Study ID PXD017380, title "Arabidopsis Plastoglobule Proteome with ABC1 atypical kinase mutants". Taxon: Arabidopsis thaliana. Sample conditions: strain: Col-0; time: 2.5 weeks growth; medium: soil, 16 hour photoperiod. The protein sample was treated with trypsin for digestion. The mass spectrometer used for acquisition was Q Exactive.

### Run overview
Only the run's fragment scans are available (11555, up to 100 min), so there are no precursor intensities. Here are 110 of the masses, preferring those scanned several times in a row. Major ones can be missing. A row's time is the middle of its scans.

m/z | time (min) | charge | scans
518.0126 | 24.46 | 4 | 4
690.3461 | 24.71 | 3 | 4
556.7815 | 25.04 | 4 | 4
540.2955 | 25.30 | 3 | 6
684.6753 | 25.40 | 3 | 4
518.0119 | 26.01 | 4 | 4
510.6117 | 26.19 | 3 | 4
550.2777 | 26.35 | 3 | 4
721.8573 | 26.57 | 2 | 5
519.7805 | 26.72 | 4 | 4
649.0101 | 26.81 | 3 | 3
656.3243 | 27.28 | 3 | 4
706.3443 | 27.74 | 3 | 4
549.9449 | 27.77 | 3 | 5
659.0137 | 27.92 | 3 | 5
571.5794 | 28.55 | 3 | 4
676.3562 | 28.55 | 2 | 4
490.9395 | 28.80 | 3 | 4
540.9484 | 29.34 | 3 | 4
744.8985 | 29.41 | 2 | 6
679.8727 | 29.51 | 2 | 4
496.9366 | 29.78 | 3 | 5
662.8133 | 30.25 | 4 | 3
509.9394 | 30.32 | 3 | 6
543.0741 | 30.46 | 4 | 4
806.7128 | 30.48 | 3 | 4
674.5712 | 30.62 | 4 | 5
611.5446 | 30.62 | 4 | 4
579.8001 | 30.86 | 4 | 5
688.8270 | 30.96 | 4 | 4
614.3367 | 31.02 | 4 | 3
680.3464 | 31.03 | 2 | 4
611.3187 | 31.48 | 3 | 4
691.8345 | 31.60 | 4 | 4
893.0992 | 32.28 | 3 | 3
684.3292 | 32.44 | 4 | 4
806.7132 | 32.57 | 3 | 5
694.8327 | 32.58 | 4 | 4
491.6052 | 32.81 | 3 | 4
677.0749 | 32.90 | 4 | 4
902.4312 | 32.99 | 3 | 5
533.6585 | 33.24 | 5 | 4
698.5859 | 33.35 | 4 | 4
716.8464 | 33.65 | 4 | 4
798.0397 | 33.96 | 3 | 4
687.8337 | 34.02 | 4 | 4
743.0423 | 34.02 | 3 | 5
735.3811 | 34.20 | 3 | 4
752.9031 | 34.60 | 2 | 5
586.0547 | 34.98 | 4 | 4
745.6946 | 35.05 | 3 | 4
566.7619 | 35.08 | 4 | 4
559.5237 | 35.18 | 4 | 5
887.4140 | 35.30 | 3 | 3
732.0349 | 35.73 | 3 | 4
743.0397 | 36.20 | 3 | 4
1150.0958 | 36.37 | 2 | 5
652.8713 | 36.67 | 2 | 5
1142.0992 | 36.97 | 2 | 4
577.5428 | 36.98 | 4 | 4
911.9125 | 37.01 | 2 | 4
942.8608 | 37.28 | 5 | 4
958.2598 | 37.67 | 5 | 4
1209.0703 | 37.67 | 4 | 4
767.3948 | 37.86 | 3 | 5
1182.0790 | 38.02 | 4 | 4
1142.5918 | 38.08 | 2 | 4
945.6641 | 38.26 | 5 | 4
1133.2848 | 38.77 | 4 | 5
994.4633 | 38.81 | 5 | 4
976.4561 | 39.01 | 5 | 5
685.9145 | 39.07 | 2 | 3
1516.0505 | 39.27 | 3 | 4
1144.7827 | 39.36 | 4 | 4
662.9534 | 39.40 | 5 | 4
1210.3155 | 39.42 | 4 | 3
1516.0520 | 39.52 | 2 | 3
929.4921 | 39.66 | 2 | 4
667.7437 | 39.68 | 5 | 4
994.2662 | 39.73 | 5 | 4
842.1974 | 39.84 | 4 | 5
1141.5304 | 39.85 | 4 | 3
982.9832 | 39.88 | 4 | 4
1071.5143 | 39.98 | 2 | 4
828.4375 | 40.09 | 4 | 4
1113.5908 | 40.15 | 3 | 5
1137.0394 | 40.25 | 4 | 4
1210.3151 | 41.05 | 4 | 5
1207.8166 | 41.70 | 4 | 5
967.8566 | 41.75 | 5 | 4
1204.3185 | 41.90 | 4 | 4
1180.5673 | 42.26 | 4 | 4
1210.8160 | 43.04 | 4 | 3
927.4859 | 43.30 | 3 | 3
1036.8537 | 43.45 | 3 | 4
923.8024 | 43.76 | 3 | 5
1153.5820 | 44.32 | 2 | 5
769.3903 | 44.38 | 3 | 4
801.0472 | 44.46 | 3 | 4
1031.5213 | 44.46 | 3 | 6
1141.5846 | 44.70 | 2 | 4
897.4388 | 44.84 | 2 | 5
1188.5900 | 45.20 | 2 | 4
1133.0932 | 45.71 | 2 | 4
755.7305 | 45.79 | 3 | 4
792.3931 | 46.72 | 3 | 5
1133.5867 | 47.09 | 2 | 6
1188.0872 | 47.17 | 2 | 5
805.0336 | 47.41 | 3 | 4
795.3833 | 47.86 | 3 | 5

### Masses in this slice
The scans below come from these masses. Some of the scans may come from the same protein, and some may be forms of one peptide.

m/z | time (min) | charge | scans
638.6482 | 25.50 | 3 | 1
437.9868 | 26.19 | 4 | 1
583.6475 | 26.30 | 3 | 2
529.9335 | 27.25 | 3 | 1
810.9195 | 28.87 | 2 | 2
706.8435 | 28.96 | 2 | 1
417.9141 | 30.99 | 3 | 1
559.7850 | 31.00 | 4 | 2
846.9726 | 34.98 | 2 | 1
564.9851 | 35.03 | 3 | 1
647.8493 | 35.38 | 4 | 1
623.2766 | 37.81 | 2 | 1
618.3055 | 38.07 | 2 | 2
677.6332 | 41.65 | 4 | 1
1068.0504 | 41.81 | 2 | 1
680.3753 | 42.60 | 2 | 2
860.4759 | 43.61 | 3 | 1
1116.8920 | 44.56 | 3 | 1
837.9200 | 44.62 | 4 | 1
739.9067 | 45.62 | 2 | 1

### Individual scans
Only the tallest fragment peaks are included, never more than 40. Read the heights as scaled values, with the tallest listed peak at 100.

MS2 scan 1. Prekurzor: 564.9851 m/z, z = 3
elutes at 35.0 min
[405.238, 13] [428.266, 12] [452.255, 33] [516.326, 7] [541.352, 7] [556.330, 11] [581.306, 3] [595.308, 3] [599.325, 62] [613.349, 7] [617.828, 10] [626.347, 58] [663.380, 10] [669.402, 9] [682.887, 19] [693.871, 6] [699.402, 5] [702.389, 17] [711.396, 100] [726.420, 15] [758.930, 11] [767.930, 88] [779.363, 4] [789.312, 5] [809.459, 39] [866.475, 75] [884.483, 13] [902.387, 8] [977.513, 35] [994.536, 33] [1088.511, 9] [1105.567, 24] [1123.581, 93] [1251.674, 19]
Identified fragments:
m/z 452.26: y4
m/z 599.33: y5 +F
m/z 809.46: y7 +PL
m/z 405.24: y7^2+
m/z 866.48: y8 +G
m/z 994.54: y9 +Q
m/z 1123.58: y10 +E
m/z 1251.67: y11 +K
m/z 626.35: y11^2+
m/z 682.89: y12^2+ +L
m/z 711.40: y13^2+ +G
m/z 767.93: y14^2+ +L
m/z 699.40: b7
m/z 884.48: b9 +QG
m/z 581.31: y5-H2O
m/z 977.51: y9-NH3
m/z 1105.57: y10-H2O
m/z 617.83: y11-NH3^2+
m/z 702.39: y13-H2O^2+
m/z 758.93: y14-H2O^2+
Possible identities:
1. SALGLKEQGPLFGFTK [confident, 99%]
Protein: Photosystem II 22 kDa protein, chloroplastic (PSBS, Q9XF91)

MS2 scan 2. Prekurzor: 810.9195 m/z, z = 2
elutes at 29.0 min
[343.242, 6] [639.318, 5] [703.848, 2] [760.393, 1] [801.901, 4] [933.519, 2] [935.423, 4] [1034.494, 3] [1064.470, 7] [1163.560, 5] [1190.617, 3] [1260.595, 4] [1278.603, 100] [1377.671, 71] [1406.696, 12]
Identified fragments:
m/z 933.52: y8
m/z 1190.62: y10 +QE
m/z 639.32: y11^2+ +S
m/z 1406.70: y12 +E
m/z 703.85: y12^2+
m/z 760.39: y13^2+ +L
m/z 1163.56: b10
m/z 1278.60: b11 +D
m/z 1377.67: b12 +V
m/z 1260.60: b11-H2O
m/z 801.90: parent-H2O^2+
Possible identities:
1. TLESQETRAFDVPK [confident, 99%]
Protein: Peptidyl-prolyl cis-trans isomerase CYP20-3, chloroplastic (CYP20-3, P34791)

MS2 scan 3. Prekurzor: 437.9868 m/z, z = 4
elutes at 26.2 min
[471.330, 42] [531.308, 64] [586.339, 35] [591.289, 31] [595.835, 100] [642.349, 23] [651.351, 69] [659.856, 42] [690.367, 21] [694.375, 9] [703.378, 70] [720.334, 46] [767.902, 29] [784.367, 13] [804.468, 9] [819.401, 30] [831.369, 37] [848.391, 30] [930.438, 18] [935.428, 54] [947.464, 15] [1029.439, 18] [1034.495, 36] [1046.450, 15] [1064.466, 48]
Identified fragments:
m/z 471.33: y4
m/z 804.47: y7 +AFD
m/z 531.31: y9^2+ +TR
m/z 595.84: y10^2+ +E
m/z 659.86: y11^2+ +Q
m/z 703.38: y12^2+ +S
m/z 767.90: y13^2+ +E
m/z 651.35: y11-NH3^2+
m/z 694.38: y12-H2O^2+
Possible identities:
1. TLESQETRAFDVPKK [confident, 99%]
Protein: Peptidyl-prolyl cis-trans isomerase CYP20-3, chloroplastic (CYP20-3, P34791)

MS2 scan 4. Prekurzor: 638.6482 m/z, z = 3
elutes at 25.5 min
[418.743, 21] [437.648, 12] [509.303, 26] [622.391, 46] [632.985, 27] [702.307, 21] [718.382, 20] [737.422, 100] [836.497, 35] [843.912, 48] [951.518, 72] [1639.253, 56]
Identified fragments:
m/z 509.30: y4
m/z 622.39: y5 +L
m/z 737.42: y6 +D
m/z 836.50: y7 +V
m/z 418.74: y7^2+
m/z 951.52: y8 +D
m/z 702.31: b6-H2O
Possible identities:
1. EVEKSM[Oxidation]NEDVDLSFKK [probable, 90%]
Protein: ATP-dependent Clp protease ATP-binding subunit CLPT1, chloroplastic (CLPT1, Q93WL3)

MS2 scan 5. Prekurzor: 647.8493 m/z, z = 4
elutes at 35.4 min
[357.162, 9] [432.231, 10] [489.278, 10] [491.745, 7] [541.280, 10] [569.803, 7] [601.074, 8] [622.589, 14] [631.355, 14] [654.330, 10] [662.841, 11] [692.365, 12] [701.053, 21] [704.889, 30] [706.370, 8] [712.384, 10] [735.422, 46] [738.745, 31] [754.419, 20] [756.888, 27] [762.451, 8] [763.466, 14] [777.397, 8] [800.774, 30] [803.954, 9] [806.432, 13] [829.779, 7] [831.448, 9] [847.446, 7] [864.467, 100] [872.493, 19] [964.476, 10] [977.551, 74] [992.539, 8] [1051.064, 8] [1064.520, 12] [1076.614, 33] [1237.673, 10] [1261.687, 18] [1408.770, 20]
Identified fragments:
m/z 735.42: y6
m/z 864.47: y7 +E
m/z 977.55: y8 +I
m/z 489.28: y8^2+
m/z 1076.61: y9 +V
m/z 1261.69: y11 +GQ
m/z 631.36: y11^2+
m/z 1408.77: y12 +F
m/z 704.89: y12^2+
m/z 754.42: y13^2+ +V
m/z 803.95: y14^2+ +V
m/z 872.49: y15^2+ +H
m/z 1051.06: y18^2+ +DNK
m/z 701.05: y18^3+
m/z 738.75: y19^3+ +L
m/z 800.77: y20^3+ +W
m/z 829.78: y21^3+ +S
m/z 622.59: y21^4+
m/z 491.75: b8^2+
m/z 541.28: b9^2+ +V
m/z 756.89: b13^2+
m/z 806.43: b14^2+ +V
m/z 847.45: y7-NH3
m/z 357.16: b3-H2O
m/z 964.48: b8-H2O
m/z 1064.52: b9-NH3
Possible identities:
1. TSWLDNKHVVFGQVIEGM[Dioxidation]KLVR [probable, 85%]
2. other [unlikely, 15%]
Protein: Peptidyl-prolyl cis-trans isomerase CYP20-3, chloroplastic (CYP20-3, P34791)

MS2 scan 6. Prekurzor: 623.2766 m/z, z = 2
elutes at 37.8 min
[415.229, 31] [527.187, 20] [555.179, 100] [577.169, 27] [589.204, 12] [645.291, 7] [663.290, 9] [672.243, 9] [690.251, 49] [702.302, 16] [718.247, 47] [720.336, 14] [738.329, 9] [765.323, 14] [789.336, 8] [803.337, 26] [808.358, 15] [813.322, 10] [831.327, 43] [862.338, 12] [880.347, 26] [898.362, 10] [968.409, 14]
Identified fragments:
m/z 738.33: y7
m/z 898.36: y8 +C[Carbamidomethyl]
m/z 718.25: b6
m/z 831.33: b7 +L
m/z 663.29: y6-H2O
m/z 880.35: y8-H2O
m/z 813.32: b7-H2O
m/z 690.25: a6
m/z 803.34: a7
Possible identities:
1. IYAC[Carbamidomethyl]GELPLDA and an aluminium ion in place of three protons (+23.958 Da), position not fixed by the fragments [possible, 40%]
2. other [possible, 60%]
Protein: Peptidyl-prolyl cis-trans isomerase CYP20-3, chloroplastic (CYP20-3, P34791), if the peptide is right

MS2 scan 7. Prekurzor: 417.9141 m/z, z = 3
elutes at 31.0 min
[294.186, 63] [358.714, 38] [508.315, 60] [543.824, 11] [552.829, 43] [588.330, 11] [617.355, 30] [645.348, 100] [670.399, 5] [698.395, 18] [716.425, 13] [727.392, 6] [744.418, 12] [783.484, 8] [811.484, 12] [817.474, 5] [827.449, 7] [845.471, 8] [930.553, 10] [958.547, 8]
Identified fragments:
m/z 294.19: y2 +FK
m/z 508.32: y4 +TL
m/z 552.83: y10^2+
m/z 588.33: b5
m/z 645.35: b6 +G
m/z 744.42: b7 +V
m/z 845.47: b8 +T
m/z 958.55: b9 +L
m/z 543.82: y10-H2O^2+
m/z 727.39: b7-NH3
m/z 827.45: b8-H2O
m/z 617.36: a6
m/z 716.43: a7
m/z 817.47: a8
m/z 930.55: a9
Possible identities:
1. FLRGNGVTLFK [confident, 99%]
Protein: ATP-dependent Clp protease ATP-binding subunit CLPT1, chloroplastic (CLPT1, Q93WL3)

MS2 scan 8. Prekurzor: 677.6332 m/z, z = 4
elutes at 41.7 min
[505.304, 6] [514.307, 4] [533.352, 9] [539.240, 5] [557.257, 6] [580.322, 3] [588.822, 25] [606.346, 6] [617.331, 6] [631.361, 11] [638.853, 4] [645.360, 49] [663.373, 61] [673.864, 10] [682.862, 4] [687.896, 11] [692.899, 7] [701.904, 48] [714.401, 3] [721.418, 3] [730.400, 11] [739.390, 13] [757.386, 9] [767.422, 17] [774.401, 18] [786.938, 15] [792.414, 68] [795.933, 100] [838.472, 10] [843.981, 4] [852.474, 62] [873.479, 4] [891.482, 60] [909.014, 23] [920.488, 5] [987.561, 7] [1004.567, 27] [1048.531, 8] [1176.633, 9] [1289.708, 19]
Identified fragments:
m/z 505.30: y5
m/z 606.35: y6 +T
m/z 663.37: y7 +G
m/z 792.41: y8 +E
m/z 891.48: y9 +V
m/z 1004.57: y10 +L
m/z 533.35: b4
m/z 1176.63: b11
m/z 588.82: b11^2+
m/z 1289.71: b12 +I
m/z 645.36: b12^2+
m/z 701.90: b13^2+ +L
m/z 767.42: b14^2+ +M
m/z 795.93: b15^2+ +G
m/z 852.47: b16^2+ +I
m/z 909.01: b17^2+ +L
m/z 774.40: y8-H2O
m/z 873.48: y9-H2O
m/z 692.90: b13-H2O^2+
m/z 786.94: b15-H2O^2+
Possible identities:
1. KLKYPSTGTEAILMGILVEGTSTVAK [probable, 90%]
Protein: ATP-dependent Clp protease ATP-binding subunit CLPT1, chloroplastic (CLPT1, Q93WL3)

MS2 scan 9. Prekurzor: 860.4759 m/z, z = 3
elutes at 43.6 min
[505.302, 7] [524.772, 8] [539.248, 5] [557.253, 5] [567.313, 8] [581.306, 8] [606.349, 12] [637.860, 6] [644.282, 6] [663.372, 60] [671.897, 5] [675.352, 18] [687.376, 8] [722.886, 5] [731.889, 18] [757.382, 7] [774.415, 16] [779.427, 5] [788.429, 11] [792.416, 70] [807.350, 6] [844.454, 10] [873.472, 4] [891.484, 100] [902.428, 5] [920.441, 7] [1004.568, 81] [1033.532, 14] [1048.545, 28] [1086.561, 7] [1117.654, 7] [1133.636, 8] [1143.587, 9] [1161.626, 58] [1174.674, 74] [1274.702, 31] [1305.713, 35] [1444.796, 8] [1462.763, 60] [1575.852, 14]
Relative to scan 8, this peptide measures about 128.10 Da lighter. Shared peaks include that scan's y5, y6, y7, y8, y9 and y10. Moved by the same mass, divided by the ion's charge: scan 8's b11 to 1048.55 (b10 here), b11^2+ to 524.77 (b10^2+ here), b12 to 1161.63 (b11 here), b13^2+ to 637.86 (b12^2+ here), b15^2+ to 731.89 (b14^2+ here).
Identified fragments:
m/z 505.30: y5
m/z 606.35: y6 +T
m/z 663.37: y7 +G
m/z 792.42: y8 +E
m/z 891.48: y9 +V
m/z 1004.57: y10 +L
m/z 1117.65: y11 +I
m/z 1174.67: y12 +G
m/z 1305.71: y13 +M
m/z 1048.55: b10
m/z 524.77: b10^2+
m/z 1161.63: b11 +I
m/z 1274.70: b12 +L
m/z 637.86: b12^2+
m/z 1462.76: b14 +MG
m/z 731.89: b14^2+
m/z 1575.85: b15 +I
m/z 788.43: b15^2+
m/z 873.47: y9-H2O
m/z 722.89: b14-H2O^2+
m/z 779.43: b15-H2O^2+
Possible identities:
1. LKYPSTGTEAILMGILVEGTSTVAK [probable, 90%]
Protein: ATP-dependent Clp protease ATP-binding subunit CLPT1, chloroplastic (CLPT1, Q93WL3)

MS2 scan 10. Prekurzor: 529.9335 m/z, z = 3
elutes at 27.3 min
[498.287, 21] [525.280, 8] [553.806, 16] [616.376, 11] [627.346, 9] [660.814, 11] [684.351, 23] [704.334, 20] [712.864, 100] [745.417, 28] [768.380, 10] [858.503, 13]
Identified fragments:
m/z 616.38: y5
m/z 745.42: y6 +E
m/z 858.50: y7 +L
m/z 498.29: y8^2+ +H
m/z 684.35: y11^2+ +DEQ
m/z 712.86: y12^2+ +G
m/z 553.81: y9-NH3^2+
Possible identities:
1. YGDEQHLEEALKR [confident, 99%]
Protein: Acclimation of photosynthesis to environment (APE1, A0A219HZL6)

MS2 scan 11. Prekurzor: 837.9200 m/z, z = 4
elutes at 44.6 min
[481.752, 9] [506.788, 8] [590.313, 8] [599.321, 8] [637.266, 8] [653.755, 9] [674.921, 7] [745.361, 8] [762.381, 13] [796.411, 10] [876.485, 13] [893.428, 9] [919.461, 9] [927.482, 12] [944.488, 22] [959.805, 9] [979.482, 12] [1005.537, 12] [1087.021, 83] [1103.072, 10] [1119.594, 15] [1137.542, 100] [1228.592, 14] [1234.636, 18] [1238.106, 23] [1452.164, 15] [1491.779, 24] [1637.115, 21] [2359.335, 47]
Identified fragments:
m/z 876.49: y7
m/z 1005.54: y8 +E
m/z 796.41: y13^2+
m/z 1087.02: y18^2+
m/z 1137.54: y19^2+ +T
m/z 599.32: b6
m/z 762.38: b7 +Y
m/z 745.36: b7-NH3
m/z 944.49: b9-H2O
m/z 1228.59: b22-NH3^2+
Possible identities:
1. QALQSAYLSLTSESDYTEKDLENLQNLFK [probable, 90%]
Protein: Plasma membrane fusion protein (At5g42765, F4K329)

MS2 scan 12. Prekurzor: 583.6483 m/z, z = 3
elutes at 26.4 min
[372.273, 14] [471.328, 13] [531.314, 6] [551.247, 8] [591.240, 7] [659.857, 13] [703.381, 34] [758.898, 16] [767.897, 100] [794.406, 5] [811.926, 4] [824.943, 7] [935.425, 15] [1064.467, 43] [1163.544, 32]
The same neutral mass as scan 3, at another charge and at about the same time. The peaks in common include scan 3's y4, y9^2+, y11^2+, y12^2+ and y13^2+.
Identified fragments:
m/z 471.33: y4
m/z 531.31: y9^2+
m/z 659.86: y11^2+ +QE
m/z 703.38: y12^2+ +S
m/z 767.90: y13^2+ +E
m/z 758.90: y13-H2O^2+
Possible identities:
1. TLESQETRAFDVPKK [probable, 90%]
Protein: Peptidyl-prolyl cis-trans isomerase CYP20-3, chloroplastic (CYP20-3, P34791)

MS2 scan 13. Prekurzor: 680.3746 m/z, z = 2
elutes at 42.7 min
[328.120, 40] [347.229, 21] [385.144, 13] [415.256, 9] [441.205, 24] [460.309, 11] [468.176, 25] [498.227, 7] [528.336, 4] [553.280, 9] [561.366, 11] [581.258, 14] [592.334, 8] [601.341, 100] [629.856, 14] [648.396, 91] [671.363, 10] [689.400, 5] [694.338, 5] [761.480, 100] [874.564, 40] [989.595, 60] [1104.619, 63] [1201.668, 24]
Identified fragments:
m/z 347.23: y3 +LSK
m/z 460.31: y4 +L
m/z 561.37: y5 +T
m/z 648.40: y6 +S
m/z 761.48: y7 +I
m/z 874.56: y8 +L
m/z 989.60: y9 +D
m/z 1104.62: y10 +D
m/z 1201.67: y11 +P
m/z 601.34: y11^2+
m/z 629.86: y12^2+ +G
m/z 592.33: y11-H2O^2+
m/z 468.18: b5-H2O
m/z 581.26: b6-H2O
m/z 694.34: b7-H2O
m/z 671.36: parent-H2O^2+
m/z 415.26: internal-LIST
Possible identities:
1. TGPDDLISTLLSK [confident, 99%]
Protein: Probable plastid-lipid-associated protein 8, chloroplastic (PAP8, Q941D3)

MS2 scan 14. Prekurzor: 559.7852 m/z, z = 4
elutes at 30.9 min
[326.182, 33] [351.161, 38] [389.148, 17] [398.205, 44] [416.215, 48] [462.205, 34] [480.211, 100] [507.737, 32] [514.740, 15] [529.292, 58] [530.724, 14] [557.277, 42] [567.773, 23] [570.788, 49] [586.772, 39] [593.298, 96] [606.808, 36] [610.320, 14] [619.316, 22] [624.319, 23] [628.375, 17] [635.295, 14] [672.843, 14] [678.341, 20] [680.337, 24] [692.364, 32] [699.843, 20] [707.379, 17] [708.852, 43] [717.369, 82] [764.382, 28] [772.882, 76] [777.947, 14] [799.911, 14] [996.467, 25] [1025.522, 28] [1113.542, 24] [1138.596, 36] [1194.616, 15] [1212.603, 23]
Identified fragments:
m/z 480.21: y4
m/z 593.30: y5 +I
m/z 692.36: y6 +V
m/z 507.74: b8^2+
m/z 1113.54: b9 +V
m/z 557.28: b9^2+
m/z 1212.60: b10 +V
m/z 606.81: b10^2+
m/z 680.34: b11^2+ +F
m/z 708.85: b12^2+ +G
m/z 772.88: b13^2+ +Q
m/z 416.22: y4-CH4SO
m/z 462.21: y4-H2O
m/z 389.15: b3-H2O
m/z 996.47: b8-H2O
m/z 699.84: b12-H2O^2+
Possible identities:
1. TSW[Dioxidation]LDNKHVVFGQVIEGM[Oxidation]K [possible, 40%]
2. other [possible, 60%]
Protein: Peptidyl-prolyl cis-trans isomerase CYP20-3, chloroplastic (CYP20-3, P34791), if the peptide is right

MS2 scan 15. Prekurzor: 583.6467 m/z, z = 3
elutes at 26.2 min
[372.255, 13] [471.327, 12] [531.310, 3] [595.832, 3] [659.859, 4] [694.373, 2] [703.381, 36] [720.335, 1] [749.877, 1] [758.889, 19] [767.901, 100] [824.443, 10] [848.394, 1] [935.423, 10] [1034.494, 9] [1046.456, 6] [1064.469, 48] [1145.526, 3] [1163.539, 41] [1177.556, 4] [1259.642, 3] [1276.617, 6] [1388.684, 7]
Same neutral mass as scan 3, in a different charge state and at about the same time. The peaks in common include that scan's y4, y9^2+, y10^2+, y11^2+, y12^2+ and y13^2+.
Identified fragments:
m/z 372.26: y3 +PKK
m/z 471.33: y4 +V
m/z 531.31: y9^2+
m/z 595.83: y10^2+ +E
m/z 659.86: y11^2+ +Q
m/z 703.38: y12^2+ +S
m/z 767.90: y13^2+ +E
m/z 824.44: y14^2+ +L
m/z 694.37: y12-H2O^2+
m/z 758.89: y13-H2O^2+
Possible identities:
1. TLESQETRAFDVPKK [confident, 99%]
Protein: Peptidyl-prolyl cis-trans isomerase CYP20-3, chloroplastic (CYP20-3, P34791)

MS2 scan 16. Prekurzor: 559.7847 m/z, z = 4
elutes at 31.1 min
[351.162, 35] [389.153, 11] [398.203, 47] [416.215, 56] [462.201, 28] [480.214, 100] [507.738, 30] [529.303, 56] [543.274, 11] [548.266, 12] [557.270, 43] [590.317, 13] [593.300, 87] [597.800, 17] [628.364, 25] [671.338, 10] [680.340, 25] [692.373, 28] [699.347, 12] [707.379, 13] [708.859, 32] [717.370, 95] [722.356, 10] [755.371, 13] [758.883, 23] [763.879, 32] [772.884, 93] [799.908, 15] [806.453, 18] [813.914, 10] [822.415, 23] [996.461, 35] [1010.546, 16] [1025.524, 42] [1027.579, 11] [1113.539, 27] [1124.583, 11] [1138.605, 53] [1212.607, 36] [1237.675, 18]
Identified fragments:
m/z 480.21: y4
m/z 593.30: y5 +I
m/z 692.37: y6 +V
m/z 507.74: b8^2+
m/z 1113.54: b9 +V
m/z 557.27: b9^2+
m/z 1212.61: b10 +V
m/z 680.34: b11^2+ +F
m/z 708.86: b12^2+ +G
m/z 772.88: b13^2+ +Q
m/z 822.42: b14^2+ +V
m/z 416.22: y4-CH4SO
m/z 462.20: y4-H2O
m/z 529.30: y5-CH4SO
m/z 996.46: b8-H2O
m/z 548.27: b9-H2O^2+
m/z 597.80: b10-H2O^2+
m/z 671.34: b11-H2O^2+
m/z 763.88: b13-H2O^2+
Possible identities:
1. TSW[Dioxidation]LDNKHVVFGQVIEGM[Oxidation]K [unlikely, 35%]
2. other [likely, 65%]
Protein: Peptidyl-prolyl cis-trans isomerase CYP20-3, chloroplastic (CYP20-3, P34791), if the peptide is right

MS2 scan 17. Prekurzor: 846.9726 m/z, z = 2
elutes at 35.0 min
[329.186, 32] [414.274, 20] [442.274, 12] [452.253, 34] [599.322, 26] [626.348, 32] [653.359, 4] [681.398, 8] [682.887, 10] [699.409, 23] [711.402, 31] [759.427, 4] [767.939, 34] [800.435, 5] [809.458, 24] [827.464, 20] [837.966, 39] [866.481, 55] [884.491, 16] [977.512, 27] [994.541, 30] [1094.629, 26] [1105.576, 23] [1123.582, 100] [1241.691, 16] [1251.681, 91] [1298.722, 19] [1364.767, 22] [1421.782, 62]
The same neutral mass as scan 1, in a different charge state and at about the same time. Recurring here: that scan's y8, y9, y10, y11, y11^2+, y12^2+, y13^2+ and y14^2+.
Identified fragments:
m/z 452.25: y4
m/z 599.32: y5 +F
m/z 809.46: y7 +PL
m/z 866.48: y8 +G
m/z 994.54: y9 +Q
m/z 1123.58: y10 +E
m/z 1251.68: y11 +K
m/z 626.35: y11^2+
m/z 1364.77: y12 +L
m/z 682.89: y12^2+
m/z 1421.78: y13 +G
m/z 711.40: y13^2+
m/z 767.94: y14^2+ +L
m/z 329.19: b4
m/z 442.27: b5 +L
m/z 699.41: b7 +KE
m/z 827.46: b8 +Q
m/z 884.49: b9 +G
m/z 1094.63: b11 +PL
m/z 1241.69: b12 +F
m/z 1298.72: b13 +G
m/z 977.51: y9-NH3
m/z 1105.58: y10-H2O
m/z 759.43: y14-NH3^2+
m/z 681.40: b7-H2O
m/z 414.27: a5
m/z 837.97: parent-H2O^2+
Possible identities:
1. SALGLKEQGPLFGFTK [confident, 99%]
Protein: Photosystem II 22 kDa protein, chloroplastic (PSBS, Q9XF91)

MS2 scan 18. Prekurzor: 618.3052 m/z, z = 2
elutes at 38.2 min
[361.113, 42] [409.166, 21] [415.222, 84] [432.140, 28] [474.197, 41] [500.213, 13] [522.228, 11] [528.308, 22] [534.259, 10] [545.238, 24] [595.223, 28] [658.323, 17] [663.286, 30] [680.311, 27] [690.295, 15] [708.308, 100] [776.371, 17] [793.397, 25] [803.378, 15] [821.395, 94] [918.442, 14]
Identified fragments:
m/z 415.22: y4
m/z 528.31: y5 +L
m/z 708.31: b6
m/z 821.40: b7 +L
m/z 918.44: b8 +P
m/z 690.30: b6-H2O
m/z 803.38: b7-H2O
m/z 680.31: a6
m/z 793.40: a7
Possible identities:
1. IYAC[Carbamidomethyl]GE[Methyl]LPLDA [unlikely, 35%]
2. other [likely, 65%]
Protein: Peptidyl-prolyl cis-trans isomerase CYP20-3, chloroplastic (CYP20-3, P34791), if the peptide is right

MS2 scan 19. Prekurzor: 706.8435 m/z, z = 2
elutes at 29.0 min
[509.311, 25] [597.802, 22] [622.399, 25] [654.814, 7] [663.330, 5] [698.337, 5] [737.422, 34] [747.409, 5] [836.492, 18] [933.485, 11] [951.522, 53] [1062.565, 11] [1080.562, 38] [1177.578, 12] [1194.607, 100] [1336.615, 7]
Relative to scan 4, this peptide measures about 501.25 Da lighter. The peaks in common include that scan's y4, y5, y6, y7 and y8.
Identified fragments:
m/z 509.31: y4
m/z 622.40: y5 +L
m/z 737.42: y6 +D
m/z 836.49: y7 +V
m/z 951.52: y8 +D
m/z 1080.56: y9 +E
m/z 1194.61: y10 +N
m/z 597.80: y10^2+
m/z 663.33: y11^2+ +M
m/z 1177.58: y10-NH3
m/z 654.81: y11-NH3^2+
m/z 698.34: parent-NH3^2+
Possible identities:
1. SMNEDVDLSFKK [confident, 99%]
Protein: ATP-dependent Clp protease ATP-binding subunit CLPT1, chloroplastic (CLPT1, Q93WL3)

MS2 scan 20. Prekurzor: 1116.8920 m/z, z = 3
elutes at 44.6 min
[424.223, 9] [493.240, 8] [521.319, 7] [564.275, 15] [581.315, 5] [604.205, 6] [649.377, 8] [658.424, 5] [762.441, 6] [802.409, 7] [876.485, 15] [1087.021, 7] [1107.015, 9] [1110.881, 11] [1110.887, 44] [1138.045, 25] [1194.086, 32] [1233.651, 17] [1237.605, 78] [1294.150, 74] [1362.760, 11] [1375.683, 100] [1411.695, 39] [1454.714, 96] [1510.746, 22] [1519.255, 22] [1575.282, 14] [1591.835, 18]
Identified fragments:
m/z 1233.65: y10
m/z 1591.84: y13 +TEK
m/z 1087.02: y18^2+
m/z 1194.09: y20^2+ +LT
m/z 1237.61: y21^2+ +S
m/z 1294.15: y22^2+ +L
m/z 1375.68: y23^2+ +Y
m/z 1454.71: y25^2+ +SA
m/z 1575.28: y27^2+ +LQ
m/z 424.22: b4-NH3
m/z 1107.02: b20-H2O^2+
m/z 1110.88: parent-H2O^3+
Possible identities:
1. QALQSAYLSLTSESDYTEKDLENLQNLFK [probable, 90%]
Protein: Plasma membrane fusion protein (At5g42765, F4K329)

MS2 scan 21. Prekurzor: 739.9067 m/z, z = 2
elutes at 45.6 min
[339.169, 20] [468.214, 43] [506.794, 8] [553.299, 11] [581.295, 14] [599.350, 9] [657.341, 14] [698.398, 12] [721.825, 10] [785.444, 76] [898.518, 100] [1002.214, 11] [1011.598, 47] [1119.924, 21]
Identified fragments:
m/z 698.40: y5
m/z 785.44: y6 +S
m/z 898.52: y7 +L
m/z 1011.60: y8 +I
m/z 339.17: b4
m/z 468.21: b5 +E
m/z 581.30: b6 +I
m/z 553.30: a6
Possible identities:
1. [Gln->pyro-Glu]-QVAGEILSFFTRK [probable, 90%]
Protein: Protein COFACTOR ASSEMBLY OF COMPLEX C SUBUNIT B CCB1, chloroplastic (CCB1, Q9LSE4)

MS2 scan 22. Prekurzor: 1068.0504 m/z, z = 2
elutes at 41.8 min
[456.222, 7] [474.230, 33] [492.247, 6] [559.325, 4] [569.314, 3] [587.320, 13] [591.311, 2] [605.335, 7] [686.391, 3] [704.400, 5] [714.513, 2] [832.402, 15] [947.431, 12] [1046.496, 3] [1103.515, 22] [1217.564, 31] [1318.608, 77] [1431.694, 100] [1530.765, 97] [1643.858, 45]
Identified fragments:
m/z 474.23: y4
m/z 587.32: y5 +L
m/z 832.40: y7 +MN
m/z 947.43: y8 +D
m/z 1046.50: y9 +V
m/z 1103.52: y10 +G
m/z 1217.56: y11 +N
m/z 1318.61: y12 +T
m/z 1431.69: y13 +L
m/z 1530.77: y14 +V
m/z 1643.86: y15 +I
m/z 492.25: b5
m/z 605.34: b6 +I
m/z 704.40: b7 +V
m/z 456.22: y4-H2O
m/z 569.31: y5-H2O
m/z 686.39: b7-H2O
Possible identities:
1. SFGSLIVLTNGVDMNLPSDR [confident, 99%]
Protein: Plasma membrane fusion protein (At5g42765, F4K329)

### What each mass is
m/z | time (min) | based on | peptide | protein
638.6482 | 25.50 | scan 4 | EVEKSM[Oxidation]NEDVDLSFKK | CLPT1
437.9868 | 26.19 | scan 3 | TLESQETRAFDVPKK | CYP20-3
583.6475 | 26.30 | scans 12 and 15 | TLESQETRAFDVPKK | CYP20-3
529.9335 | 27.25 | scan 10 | YGDEQHLEEALKR | APE1
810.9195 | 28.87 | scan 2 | TLESQETRAFDVPK | CYP20-3
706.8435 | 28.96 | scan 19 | SMNEDVDLSFKK | CLPT1
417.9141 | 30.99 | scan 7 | FLRGNGVTLFK | CLPT1
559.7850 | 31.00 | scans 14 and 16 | TSW[Dioxidation]LDNKHVVFGQVIEGM[Oxidation]K (only a guess) | CYP20-3, if the peptide is right
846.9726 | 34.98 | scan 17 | SALGLKEQGPLFGFTK | PSBS
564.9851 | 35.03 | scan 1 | SALGLKEQGPLFGFTK | PSBS
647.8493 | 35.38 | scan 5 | TSWLDNKHVVFGQVIEGM[Dioxidation]KLVR | CYP20-3
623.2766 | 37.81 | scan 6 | IYAC[Carbamidomethyl]GELPLDA + an aluminium ion in place of three protons (+23.958 Da) (site open) (only a guess) | CYP20-3, if the peptide is right
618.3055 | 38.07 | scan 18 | IYAC[Carbamidomethyl]GE[Methyl]LPLDA (only a guess) | CYP20-3, if the peptide is right
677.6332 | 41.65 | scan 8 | KLKYPSTGTEAILMGILVEGTSTVAK | CLPT1
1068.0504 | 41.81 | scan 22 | SFGSLIVLTNGVDMNLPSDR | Plasma membrane fusion protein (F4K329)
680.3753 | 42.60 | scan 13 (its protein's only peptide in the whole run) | TGPDDLISTLLSK | PAP8 (rests on one peptide)
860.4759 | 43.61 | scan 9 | LKYPSTGTEAILMGILVEGTSTVAK | CLPT1
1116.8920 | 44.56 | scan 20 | QALQSAYLSLTSESDYTEKDLENLQNLFK | Plasma membrane fusion protein (F4K329)
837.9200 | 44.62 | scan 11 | QALQSAYLSLTSESDYTEKDLENLQNLFK | Plasma membrane fusion protein (F4K329)
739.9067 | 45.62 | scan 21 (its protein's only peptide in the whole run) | [Gln->pyro-Glu]-QVAGEILSFFTRK | CCB1 (rests on one peptide)

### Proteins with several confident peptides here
- Scans 2, 3, 5, 12 and 15: 3 peptides of Peptidyl-prolyl cis-trans isomerase CYP20-3, chloroplastic (CYP20-3, P34791). These scans cover residues 210-246 of its 260 residues. Scans 6, 14, 16 and 18 may belong here too.
- Scans 4, 7, 8, 9 and 19: 5 peptides of ATP-dependent Clp protease ATP-binding subunit CLPT1, chloroplastic (CLPT1, Q93WL3). These scans cover residues 103-139 and 220-235 of its 238 residues.
- Scans 11, 20 and 22: 2 peptides of Plasma membrane fusion protein (At5g42765, F4K329). These scans cover residues 96-124 and 183-202 of its 229 residues.